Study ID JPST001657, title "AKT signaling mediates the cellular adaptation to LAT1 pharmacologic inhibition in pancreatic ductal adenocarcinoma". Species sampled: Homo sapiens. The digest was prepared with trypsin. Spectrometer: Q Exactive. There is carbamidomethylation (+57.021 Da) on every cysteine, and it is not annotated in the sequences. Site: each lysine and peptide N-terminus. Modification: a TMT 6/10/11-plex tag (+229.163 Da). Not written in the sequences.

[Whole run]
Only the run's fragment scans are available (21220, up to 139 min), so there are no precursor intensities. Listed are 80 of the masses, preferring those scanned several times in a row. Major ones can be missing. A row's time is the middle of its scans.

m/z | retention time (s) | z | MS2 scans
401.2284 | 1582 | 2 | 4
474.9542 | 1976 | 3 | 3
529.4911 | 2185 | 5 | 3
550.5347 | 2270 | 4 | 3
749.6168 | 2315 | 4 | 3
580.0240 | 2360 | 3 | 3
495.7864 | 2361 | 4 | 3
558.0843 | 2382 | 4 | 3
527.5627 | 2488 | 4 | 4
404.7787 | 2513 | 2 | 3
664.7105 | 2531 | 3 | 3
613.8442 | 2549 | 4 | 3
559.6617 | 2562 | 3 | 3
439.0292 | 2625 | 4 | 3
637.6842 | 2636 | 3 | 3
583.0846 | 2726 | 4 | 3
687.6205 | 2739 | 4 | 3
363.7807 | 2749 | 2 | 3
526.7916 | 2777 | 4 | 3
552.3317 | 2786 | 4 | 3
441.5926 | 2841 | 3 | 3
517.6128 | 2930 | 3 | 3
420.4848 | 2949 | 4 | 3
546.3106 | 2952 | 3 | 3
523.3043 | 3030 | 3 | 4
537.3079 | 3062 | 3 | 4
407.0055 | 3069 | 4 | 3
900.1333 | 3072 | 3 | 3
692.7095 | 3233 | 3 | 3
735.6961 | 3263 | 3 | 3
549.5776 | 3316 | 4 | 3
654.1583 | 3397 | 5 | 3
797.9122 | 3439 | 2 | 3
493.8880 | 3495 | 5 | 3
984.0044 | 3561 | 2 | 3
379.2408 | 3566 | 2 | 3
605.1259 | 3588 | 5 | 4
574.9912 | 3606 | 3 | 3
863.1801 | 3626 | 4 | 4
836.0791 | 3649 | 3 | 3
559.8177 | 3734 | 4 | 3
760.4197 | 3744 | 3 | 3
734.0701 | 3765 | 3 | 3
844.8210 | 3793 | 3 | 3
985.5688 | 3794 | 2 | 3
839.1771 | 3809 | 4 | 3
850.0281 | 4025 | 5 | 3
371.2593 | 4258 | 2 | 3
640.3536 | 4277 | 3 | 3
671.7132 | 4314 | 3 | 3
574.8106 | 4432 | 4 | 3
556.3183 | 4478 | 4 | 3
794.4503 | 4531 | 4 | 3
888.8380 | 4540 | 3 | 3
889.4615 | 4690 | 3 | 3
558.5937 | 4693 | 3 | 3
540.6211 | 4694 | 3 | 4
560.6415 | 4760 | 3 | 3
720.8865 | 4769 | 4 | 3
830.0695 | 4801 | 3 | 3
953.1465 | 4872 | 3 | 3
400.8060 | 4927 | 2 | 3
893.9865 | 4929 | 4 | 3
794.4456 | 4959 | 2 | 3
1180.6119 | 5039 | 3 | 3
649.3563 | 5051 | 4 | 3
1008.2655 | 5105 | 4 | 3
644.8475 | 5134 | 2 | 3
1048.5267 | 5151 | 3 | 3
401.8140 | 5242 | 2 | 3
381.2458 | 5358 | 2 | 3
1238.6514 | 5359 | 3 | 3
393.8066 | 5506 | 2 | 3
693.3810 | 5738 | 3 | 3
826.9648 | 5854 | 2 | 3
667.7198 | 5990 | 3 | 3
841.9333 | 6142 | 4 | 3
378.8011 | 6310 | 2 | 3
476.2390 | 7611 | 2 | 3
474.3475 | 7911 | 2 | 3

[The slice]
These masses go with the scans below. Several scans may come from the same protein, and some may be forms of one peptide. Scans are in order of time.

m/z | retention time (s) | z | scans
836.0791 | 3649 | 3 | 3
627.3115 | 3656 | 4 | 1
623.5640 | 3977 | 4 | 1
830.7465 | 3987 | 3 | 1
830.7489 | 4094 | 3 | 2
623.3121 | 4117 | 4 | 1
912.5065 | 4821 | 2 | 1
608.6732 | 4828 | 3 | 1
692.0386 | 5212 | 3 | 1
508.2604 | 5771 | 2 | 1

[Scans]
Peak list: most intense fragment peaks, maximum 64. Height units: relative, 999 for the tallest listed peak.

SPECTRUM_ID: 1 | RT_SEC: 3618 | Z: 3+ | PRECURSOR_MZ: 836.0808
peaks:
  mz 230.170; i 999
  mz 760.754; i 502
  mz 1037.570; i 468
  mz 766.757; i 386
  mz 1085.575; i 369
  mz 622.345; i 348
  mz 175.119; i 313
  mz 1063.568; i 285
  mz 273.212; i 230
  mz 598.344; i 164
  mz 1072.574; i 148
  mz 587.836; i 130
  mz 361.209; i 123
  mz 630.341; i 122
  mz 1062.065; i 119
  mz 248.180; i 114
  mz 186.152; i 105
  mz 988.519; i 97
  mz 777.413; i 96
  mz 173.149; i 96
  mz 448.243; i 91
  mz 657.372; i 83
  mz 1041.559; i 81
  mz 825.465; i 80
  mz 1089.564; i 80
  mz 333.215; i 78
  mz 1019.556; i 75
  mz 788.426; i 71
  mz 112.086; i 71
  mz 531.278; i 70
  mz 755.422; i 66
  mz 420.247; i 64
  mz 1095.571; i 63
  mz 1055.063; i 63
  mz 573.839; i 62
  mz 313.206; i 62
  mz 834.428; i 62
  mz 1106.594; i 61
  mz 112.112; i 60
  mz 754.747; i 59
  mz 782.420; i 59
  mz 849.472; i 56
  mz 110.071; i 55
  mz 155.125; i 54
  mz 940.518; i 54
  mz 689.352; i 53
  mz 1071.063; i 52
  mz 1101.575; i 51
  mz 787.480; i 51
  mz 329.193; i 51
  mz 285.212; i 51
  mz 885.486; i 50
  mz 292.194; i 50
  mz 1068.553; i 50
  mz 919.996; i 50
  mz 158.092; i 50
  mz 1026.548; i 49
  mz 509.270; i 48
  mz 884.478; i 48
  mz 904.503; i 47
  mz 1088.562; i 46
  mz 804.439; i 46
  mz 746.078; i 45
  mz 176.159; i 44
Fragment matches: 175.12 = y1, 804.44 = y7, 988.52 = y9, 1085.58 = y10, 158.09 = y1-NH3, 1068.55 = y10-NH3, 849.47 = y15-NH3++, 112.09 = immonium R-NH3, 230.17 = whole tag
Candidate: M(+15.99)S(+79.97)M(+15.99)TGAGKSPPSVQSLAMR
Probability: 25%
Other candidates: M(+15.99)SM(+15.99)TGAGKS(+79.97)PPSVQSLAMR (15%); M(+15.99)SM(+15.99)T(+79.97)GAGKSPPSVQSLAMR (15%)
Source protein: Histone-lysine N-methyltransferase EHMT2 (EHMT2, Q96KQ7), if the peptide is right

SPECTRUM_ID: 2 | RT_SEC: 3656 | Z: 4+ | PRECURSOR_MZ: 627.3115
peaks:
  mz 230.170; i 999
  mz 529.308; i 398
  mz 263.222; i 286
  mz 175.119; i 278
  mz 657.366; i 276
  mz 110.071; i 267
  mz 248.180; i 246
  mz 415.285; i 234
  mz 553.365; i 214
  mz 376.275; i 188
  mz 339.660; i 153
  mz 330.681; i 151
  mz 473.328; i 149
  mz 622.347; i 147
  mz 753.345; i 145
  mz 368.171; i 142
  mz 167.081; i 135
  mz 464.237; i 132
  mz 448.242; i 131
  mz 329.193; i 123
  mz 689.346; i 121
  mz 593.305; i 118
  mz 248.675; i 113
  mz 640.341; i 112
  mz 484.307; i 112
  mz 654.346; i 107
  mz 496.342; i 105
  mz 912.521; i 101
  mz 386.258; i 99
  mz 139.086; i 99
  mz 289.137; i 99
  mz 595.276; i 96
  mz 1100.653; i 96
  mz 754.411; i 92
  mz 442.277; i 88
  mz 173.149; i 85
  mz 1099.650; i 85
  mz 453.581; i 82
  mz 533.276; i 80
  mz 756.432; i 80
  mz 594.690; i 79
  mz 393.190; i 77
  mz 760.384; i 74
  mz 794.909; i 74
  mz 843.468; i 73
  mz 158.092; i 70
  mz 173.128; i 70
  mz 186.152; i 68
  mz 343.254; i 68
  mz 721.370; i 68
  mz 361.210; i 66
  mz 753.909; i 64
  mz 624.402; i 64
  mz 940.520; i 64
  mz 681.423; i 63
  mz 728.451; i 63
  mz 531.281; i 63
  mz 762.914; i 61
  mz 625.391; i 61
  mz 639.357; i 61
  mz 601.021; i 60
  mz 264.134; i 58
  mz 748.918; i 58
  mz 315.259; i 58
Fragment matches: 175.12 = y1, 393.19 = y3, 593.31 = y5, 721.37 = y6, 361.21 = b1, 448.24 = b2, 595.28 = b3, 753.35 = b5, 158.09 = y1-NH3, 329.19 = y3-CH4SO, 442.28 = y4-CH4SO, 529.31 = y5-CH4SO, 657.37 = y6-CH4SO, 756.43 = y7-CH4SO, 843.47 = y8-CH4SO, 940.52 = y9-CH4SO, 531.28 = b3-CH4SO, 689.35 = b5-CH4SO, 760.38 = b6-CH4SO, 654.35 = b9-H3PO4++, 794.91 = b12-H3PO4++, 230.17 = whole tag
Candidate: MSM(+15.99)TGAGKS(+79.97)PPSVQSLAM(+15.99)R
Probability: 60%
Other candidates: MSM(+15.99)T(+79.97)GAGKSPPSVQSLAM(+15.99)R (20%); MSM(+15.99)TGAGKSPPS(+79.97)VQSLAM(+15.99)R (5%)
Source protein: Histone-lysine N-methyltransferase EHMT2 (EHMT2, Q96KQ7)

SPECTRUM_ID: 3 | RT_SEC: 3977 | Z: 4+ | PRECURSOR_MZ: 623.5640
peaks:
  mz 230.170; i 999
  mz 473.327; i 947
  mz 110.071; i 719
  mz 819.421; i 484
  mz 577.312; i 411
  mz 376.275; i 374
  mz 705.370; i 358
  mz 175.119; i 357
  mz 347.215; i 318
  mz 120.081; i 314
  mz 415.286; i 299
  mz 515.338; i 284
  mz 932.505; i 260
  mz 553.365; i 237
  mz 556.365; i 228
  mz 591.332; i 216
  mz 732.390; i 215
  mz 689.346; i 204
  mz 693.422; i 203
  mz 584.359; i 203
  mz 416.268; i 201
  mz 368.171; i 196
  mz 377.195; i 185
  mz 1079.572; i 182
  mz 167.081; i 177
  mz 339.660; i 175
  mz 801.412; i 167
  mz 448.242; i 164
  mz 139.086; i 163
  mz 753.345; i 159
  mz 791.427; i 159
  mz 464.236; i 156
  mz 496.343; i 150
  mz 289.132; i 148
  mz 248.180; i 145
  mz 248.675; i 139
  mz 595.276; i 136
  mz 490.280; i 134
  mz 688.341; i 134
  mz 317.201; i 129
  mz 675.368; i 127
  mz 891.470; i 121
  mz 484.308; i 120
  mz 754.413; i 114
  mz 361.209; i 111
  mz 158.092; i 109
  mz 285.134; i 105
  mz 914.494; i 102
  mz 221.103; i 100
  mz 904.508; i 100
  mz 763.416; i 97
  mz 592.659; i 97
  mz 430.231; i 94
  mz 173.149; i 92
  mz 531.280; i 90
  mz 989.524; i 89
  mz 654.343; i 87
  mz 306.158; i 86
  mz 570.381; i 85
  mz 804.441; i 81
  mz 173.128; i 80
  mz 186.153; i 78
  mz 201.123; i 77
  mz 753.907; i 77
Fragment matches: 175.12 = y1, 306.16 = y2, 377.20 = y3, 490.28 = y4, 577.31 = y5, 705.37 = y6, 804.44 = y7, 891.47 = y8, 361.21 = b1, 448.24 = b2, 595.28 = b3, 753.35 = b5, 158.09 = y1-NH3, 289.13 = y2-NH3, 688.34 = y6-NH3, 430.23 = b2-H2O, 531.28 = b3-CH4SO, 689.35 = b5-CH4SO, 654.34 = b9-H3PO4++, 230.17 = whole tag
Candidate: MSM(+15.99)TGAGKS(+79.97)PPSVQSLAMR selected as M+1
Probability: 80%
Other candidates: MSM(+15.99)T(+79.97)GAGKSPPSVQSLAMR selected as M+1 (20%)
Source protein: Histone-lysine N-methyltransferase EHMT2 (EHMT2, Q96KQ7)

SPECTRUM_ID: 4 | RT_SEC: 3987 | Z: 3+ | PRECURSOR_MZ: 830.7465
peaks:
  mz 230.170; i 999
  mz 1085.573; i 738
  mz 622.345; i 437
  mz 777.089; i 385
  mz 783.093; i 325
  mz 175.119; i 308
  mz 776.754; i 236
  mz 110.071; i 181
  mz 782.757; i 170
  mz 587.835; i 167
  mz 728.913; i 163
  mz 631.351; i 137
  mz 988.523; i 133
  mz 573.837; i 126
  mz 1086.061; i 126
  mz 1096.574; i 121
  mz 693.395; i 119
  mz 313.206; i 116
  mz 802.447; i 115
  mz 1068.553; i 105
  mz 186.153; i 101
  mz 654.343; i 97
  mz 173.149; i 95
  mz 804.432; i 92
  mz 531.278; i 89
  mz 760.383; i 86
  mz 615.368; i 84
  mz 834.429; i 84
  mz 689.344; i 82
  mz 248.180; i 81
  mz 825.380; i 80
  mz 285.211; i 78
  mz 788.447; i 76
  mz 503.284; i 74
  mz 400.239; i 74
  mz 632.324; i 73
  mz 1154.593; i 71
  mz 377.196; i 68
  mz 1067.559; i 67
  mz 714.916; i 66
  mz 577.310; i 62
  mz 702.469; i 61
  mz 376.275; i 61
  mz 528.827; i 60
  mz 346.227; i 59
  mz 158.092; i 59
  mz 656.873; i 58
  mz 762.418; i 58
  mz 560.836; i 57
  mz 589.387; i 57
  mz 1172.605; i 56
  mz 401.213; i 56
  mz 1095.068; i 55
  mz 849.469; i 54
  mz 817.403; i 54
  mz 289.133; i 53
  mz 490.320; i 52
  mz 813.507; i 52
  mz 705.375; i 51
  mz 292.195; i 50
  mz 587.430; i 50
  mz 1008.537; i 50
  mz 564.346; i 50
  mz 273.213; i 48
Fragment matches: 175.12 = y1, 377.20 = y3, 577.31 = y5, 705.38 = y6, 804.43 = y7, 988.52 = y9, 1085.57 = y10, 1172.61 = y11, 158.09 = y1-NH3, 289.13 = y2-NH3, 1067.56 = y10-H2O, 1068.55 = y10-NH3, 1154.59 = y11-H2O, 849.47 = y15-NH3++, 400.24 = b2-CH4SO, 531.28 = b3-CH4SO, 654.34 = b9-H3PO4++, 1008.54 = b16-H3PO4++, 230.17 = whole tag
Candidate: M(+15.99)SMT(+79.97)GAGKSPPSVQSLAMR
Probability: 55%
Other candidates: M(+15.99)SMTGAGKS(+79.97)PPSVQSLAMR (15%); M(+15.99)S(+79.97)MTGAGKSPPSVQSLAMR (15%)
Source protein: Histone-lysine N-methyltransferase EHMT2 (EHMT2, Q96KQ7)

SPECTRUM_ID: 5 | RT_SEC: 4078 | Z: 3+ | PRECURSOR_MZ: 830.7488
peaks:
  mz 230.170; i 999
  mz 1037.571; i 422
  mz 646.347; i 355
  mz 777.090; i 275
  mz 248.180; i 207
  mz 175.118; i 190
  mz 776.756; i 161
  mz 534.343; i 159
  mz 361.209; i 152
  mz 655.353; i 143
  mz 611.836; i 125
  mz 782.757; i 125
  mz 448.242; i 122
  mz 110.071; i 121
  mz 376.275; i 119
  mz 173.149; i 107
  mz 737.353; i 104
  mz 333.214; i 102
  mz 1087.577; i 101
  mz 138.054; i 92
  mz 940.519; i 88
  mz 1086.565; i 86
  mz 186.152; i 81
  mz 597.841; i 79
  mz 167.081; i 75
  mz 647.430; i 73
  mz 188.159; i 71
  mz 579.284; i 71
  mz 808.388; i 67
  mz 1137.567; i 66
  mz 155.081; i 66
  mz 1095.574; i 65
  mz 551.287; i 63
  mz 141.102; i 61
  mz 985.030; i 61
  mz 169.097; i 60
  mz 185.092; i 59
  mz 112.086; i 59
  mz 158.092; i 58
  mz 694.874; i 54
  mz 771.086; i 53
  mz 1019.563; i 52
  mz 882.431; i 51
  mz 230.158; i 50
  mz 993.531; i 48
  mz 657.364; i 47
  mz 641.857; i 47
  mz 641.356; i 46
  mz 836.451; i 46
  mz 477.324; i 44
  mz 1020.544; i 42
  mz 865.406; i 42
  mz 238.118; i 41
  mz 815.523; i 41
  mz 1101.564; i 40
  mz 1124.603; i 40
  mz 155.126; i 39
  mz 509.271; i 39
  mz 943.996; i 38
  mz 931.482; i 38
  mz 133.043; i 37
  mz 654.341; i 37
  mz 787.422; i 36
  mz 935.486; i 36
Fragment matches: 175.12 = y1, 1101.56 = y10, 551.29 = y10++, 361.21 = b1, 448.24 = b2, 579.28 = b3, 737.35 = b5, 808.39 = b6, 865.41 = b7, 611.84 = b8++, 158.09 = y1-NH3, 657.36 = y6-CH4SO, 940.52 = y9-CH4SO, 1037.57 = y10-CH4SO, 646.35 = b9-H3PO4++, 694.87 = b10-H3PO4++, 836.45 = b13-H3PO4++, 944.00 = b15-H3PO4++, 333.21 = a1, 509.27 = int. PPSVQ, 112.09 = immonium R-NH3, 230.17 = whole tag
Candidate: MSMTGAGKS(+79.97)PPSVQSLAM(+15.99)R
Probability: 99%
Source protein: Histone-lysine N-methyltransferase EHMT2 (EHMT2, Q96KQ7)

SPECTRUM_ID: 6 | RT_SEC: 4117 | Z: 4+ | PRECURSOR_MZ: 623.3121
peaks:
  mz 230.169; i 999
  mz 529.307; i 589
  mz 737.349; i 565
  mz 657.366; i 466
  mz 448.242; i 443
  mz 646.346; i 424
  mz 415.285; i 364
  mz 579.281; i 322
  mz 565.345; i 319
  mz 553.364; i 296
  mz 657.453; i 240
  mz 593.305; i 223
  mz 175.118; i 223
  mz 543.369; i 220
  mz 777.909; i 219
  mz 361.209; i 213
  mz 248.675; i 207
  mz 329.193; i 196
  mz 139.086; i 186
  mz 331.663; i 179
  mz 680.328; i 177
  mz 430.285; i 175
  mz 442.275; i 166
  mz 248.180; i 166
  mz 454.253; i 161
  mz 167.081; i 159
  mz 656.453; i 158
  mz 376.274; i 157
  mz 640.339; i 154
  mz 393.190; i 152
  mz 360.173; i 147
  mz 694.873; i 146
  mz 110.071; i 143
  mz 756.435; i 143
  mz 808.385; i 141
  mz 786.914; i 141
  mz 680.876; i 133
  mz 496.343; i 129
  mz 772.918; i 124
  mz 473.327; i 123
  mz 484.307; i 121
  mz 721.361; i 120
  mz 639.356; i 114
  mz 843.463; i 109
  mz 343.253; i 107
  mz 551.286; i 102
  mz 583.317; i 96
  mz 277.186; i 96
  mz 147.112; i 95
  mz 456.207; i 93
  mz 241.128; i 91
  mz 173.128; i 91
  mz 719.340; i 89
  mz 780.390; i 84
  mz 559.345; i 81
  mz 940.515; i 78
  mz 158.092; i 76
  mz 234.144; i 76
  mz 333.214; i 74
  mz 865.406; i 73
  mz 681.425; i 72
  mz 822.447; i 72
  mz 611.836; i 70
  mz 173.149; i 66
Same neutral mass as scan 5, at another charge. Shared peaks include scan 5's b2, b3, b5, b6, b7, b8++, y1 and y10++.
Fragment matches: 175.12 = y1, 393.19 = y3, 593.31 = y5, 721.36 = y6, 551.29 = y10++, 361.21 = b1, 448.24 = b2, 579.28 = b3, 680.33 = b4, 737.35 = b5, 808.39 = b6, 865.41 = b7, 611.84 = b8++, 158.09 = y1-NH3, 329.19 = y3-CH4SO, 442.28 = y4-CH4SO, 529.31 = y5-CH4SO, 657.37 = y6-CH4SO, 756.44 = y7-CH4SO, 843.46 = y8-CH4SO, 940.52 = y9-CH4SO, 719.34 = b5-H2O, 646.35 = b9-H3PO4++, 694.87 = b10-H3PO4++, 786.91 = b12-H3PO4++, 333.21 = a1, 780.39 = a6, 230.17 = whole tag
Candidate: MSMTGAGKS(+79.97)PPSVQSLAM(+15.99)R
Probability: 99%
Source protein: Histone-lysine N-methyltransferase EHMT2 (EHMT2, Q96KQ7)

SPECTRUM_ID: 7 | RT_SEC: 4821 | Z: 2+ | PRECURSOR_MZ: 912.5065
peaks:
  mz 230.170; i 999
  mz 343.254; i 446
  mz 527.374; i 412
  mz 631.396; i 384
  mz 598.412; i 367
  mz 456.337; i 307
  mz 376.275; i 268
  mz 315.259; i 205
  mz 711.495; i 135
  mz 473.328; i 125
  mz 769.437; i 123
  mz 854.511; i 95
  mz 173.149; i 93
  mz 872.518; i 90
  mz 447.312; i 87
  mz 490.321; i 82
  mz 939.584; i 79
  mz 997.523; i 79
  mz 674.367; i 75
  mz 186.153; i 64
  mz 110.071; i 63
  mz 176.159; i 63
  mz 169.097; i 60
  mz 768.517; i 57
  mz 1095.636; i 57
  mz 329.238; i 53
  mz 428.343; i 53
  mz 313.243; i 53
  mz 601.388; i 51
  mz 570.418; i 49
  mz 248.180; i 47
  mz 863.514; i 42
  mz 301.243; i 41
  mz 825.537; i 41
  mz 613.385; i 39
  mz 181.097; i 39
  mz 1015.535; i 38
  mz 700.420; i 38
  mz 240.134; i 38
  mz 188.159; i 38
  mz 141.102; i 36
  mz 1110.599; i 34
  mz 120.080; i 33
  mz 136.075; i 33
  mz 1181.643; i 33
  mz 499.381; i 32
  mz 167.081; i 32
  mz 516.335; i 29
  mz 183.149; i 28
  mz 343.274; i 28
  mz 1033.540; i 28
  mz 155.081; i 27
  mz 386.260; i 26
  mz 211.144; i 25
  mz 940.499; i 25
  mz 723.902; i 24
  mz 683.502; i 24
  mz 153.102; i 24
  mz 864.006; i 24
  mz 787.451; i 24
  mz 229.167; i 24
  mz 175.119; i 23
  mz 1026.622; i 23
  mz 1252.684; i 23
Fragment matches: 376.28 = y1, 447.31 = y2, 631.40 = y4, 343.25 = b1, 456.34 = b2, 527.37 = b3, 598.41 = b4, 711.50 = b5, 768.52 = b6, 825.54 = b7, 939.58 = b8, 1026.62 = b9, 516.34 = y3-H2O, 613.39 = y4-H2O, 700.42 = y5-H3PO4, 787.45 = y6-H3PO4, 1015.54 = y9-H3PO4, 1095.64 = b10-H3PO4, 315.26 = a1, 428.34 = a2, 499.38 = a3, 570.42 = a4, 683.50 = a5, 863.51 = precursor-H3PO4++, 230.17 = whole tag
Candidate: LLAALGGNSS(+79.97)PSAK
Probability: 98%
Source protein: Large ribosomal subunit protein P2 (RPLP2, P05387)

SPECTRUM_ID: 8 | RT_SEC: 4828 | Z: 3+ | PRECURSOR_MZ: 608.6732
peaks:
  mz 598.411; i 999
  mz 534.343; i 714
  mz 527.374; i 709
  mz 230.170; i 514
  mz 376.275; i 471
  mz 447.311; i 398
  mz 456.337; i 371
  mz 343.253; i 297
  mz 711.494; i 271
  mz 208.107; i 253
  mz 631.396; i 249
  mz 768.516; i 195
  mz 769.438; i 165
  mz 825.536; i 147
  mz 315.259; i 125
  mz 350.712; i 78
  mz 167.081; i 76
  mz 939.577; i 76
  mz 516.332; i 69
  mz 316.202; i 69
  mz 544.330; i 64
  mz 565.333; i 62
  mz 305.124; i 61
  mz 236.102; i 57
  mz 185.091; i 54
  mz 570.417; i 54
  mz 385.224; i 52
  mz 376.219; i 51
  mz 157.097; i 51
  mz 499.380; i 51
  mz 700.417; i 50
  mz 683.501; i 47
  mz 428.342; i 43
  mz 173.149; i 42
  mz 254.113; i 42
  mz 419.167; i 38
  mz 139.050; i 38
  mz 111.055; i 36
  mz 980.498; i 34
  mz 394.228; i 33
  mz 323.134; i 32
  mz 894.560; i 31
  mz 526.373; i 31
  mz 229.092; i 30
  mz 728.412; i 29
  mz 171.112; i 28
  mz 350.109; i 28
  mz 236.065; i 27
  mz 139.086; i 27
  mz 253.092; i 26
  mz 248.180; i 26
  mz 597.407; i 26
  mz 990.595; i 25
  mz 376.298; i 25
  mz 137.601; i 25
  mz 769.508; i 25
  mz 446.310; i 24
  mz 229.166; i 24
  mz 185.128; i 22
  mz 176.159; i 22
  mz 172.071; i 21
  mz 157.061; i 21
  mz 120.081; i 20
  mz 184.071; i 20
Same neutral mass as scan 7, at another charge and at about the same time. Shared peaks include that scan's b4, b5, b6, b7, b8, y1, y2 and y4.
Fragment matches: 376.28 = y1, 447.31 = y2, 534.34 = y3, 631.40 = y4, 316.20 = y4++, 343.25 = b1, 456.34 = b2, 527.37 = b3, 598.41 = b4, 711.49 = b5, 768.52 = b6, 825.54 = b7, 939.58 = b8, 516.33 = y3-H2O, 700.42 = y5-H3PO4, 350.71 = y5-H3PO4++, 394.23 = y6-H3PO4++, 315.26 = a1, 428.34 = a2, 499.38 = a3, 570.42 = a4, 683.50 = a5, 157.10 = int. PS-CO, 167.08 = int. PS-H2O, 171.11 = int. LG, 172.07 = int. GN, 185.09 = int. PS, 185.13 = int. LA, 229.09 = int. GGN, 230.17 = whole tag
Candidate: LLAALGGNSS(+79.97)PSAK
Probability: 98%
Source protein: Large ribosomal subunit protein P2 (RPLP2, P05387)

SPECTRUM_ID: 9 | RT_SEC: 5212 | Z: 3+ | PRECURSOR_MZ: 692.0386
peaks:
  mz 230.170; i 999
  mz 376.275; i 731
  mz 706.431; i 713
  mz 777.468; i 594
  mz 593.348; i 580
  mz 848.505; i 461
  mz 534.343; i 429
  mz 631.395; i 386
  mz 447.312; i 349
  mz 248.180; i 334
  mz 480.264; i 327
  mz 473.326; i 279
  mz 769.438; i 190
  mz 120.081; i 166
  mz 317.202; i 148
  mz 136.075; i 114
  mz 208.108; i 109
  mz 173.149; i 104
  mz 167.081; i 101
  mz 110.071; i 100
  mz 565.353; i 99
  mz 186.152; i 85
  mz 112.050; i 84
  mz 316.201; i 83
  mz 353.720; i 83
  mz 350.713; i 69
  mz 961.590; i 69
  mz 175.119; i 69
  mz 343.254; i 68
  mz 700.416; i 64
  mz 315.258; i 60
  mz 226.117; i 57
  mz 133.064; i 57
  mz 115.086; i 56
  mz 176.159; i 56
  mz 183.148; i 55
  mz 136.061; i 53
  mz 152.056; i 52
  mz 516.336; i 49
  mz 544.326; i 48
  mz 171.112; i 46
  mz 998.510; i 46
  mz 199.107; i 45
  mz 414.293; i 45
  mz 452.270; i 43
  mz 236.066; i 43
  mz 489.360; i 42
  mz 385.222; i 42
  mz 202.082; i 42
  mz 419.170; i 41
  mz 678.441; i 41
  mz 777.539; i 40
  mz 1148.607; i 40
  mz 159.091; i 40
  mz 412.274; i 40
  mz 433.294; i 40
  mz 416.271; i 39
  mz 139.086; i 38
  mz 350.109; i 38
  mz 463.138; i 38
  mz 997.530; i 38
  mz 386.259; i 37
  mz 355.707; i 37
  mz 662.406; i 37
Relative to scan 7, this peptide measures about 250.10 Da heavier. The peaks in common include scan 7's y1, y2 and y4. Moved by the same mass: scan 7's b1 to 593.35 (b3 here), b2 to 706.43 (b4 here), b3 to 777.47 (b5 here), b4 to 848.51 (b6 here), b5 to 961.59 (b7 here).
Fragment matches: 376.28 = y1, 447.31 = y2, 534.34 = y3, 631.40 = y4, 316.20 = y4++, 317.20 = b1, 480.26 = b2, 593.35 = b3, 706.43 = b4, 777.47 = b5, 848.51 = b6, 961.59 = b7, 516.34 = y3-H2O, 700.42 = y5-H3PO4, 350.71 = y5-H3PO4++, 452.27 = a2, 565.35 = a3, 678.44 = a4, 171.11 = int. LG, 202.08 = int. NS, 136.08 = immonium Y, 230.17 = whole tag
Candidate: SYLLAALGGNSS(+79.97)PSAK
Probability: 95%
Source protein: Large ribosomal subunit protein P2 (RPLP2, P05387)

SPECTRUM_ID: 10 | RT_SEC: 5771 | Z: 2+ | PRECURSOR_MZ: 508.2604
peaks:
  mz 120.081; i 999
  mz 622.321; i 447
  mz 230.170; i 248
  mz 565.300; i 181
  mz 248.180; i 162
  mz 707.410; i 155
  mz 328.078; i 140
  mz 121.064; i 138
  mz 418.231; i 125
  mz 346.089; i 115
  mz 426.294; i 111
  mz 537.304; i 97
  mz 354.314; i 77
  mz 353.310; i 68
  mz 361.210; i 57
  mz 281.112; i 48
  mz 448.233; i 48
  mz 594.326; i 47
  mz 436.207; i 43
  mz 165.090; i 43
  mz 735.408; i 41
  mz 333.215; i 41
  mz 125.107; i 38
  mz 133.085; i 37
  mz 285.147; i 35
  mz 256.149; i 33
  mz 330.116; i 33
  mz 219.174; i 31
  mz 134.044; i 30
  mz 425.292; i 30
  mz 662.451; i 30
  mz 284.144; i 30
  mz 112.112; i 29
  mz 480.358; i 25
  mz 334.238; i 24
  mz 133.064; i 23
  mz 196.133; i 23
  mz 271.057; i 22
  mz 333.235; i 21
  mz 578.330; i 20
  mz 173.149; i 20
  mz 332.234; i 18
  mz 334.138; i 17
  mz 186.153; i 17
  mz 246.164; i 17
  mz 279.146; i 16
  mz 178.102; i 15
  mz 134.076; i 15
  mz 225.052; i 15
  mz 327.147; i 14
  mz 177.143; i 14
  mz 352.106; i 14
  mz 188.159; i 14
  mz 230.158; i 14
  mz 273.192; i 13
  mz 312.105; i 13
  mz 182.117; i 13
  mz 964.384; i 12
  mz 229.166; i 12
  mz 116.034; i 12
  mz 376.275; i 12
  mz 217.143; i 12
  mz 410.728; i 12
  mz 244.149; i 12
Fragment matches: 134.04 = y1, 281.11 = y2, 361.21 = b1, 418.23 = b2, 565.30 = b3, 622.32 = b4, 735.41 = b5, 116.03 = y1-H2O, 333.22 = a1, 537.30 = a3, 594.33 = a4, 707.41 = a5, 120.08 = immonium F, 230.17 = whole tag
Candidate: MGFGLFD
Probability: 98%
Source protein: Large ribosomal subunit protein P2 (RPLP2, P05387) (or a close relative)

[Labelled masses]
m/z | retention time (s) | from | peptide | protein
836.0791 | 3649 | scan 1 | M(+15.99)S(+79.97)M(+15.99)TGAGKSPPSVQSLAMR (only a guess) | EHMT2, if the peptide is right
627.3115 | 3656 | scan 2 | MSM(+15.99)TGAGKS(+79.97)PPSVQSLAM(+15.99)R (site uncertain) | EHMT2
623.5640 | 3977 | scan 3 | MSM(+15.99)TGAGKS(+79.97)PPSVQSLAMR selected as M+1 (site uncertain) | EHMT2
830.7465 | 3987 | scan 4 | M(+15.99)SMT(+79.97)GAGKSPPSVQSLAMR (site uncertain) | EHMT2
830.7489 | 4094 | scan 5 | MSMTGAGKS(+79.97)PPSVQSLAM(+15.99)R | EHMT2
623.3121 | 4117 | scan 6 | MSMTGAGKS(+79.97)PPSVQSLAM(+15.99)R | EHMT2
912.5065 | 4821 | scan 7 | LLAALGGNSS(+79.97)PSAK | RPLP2
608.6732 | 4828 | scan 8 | LLAALGGNSS(+79.97)PSAK | RPLP2
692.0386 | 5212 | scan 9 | SYLLAALGGNSS(+79.97)PSAK | RPLP2
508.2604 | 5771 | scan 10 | MGFGLFD | RPLP2 (or a close relative)

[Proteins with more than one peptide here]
- Scans 7, 8, 9 and 10: 3 peptides of Large ribosomal subunit protein P2 (RPLP2, P05387). These scans cover residues 6-21 and 109-115 of its 115 residues. 1 of the peptides could also come from a close relative.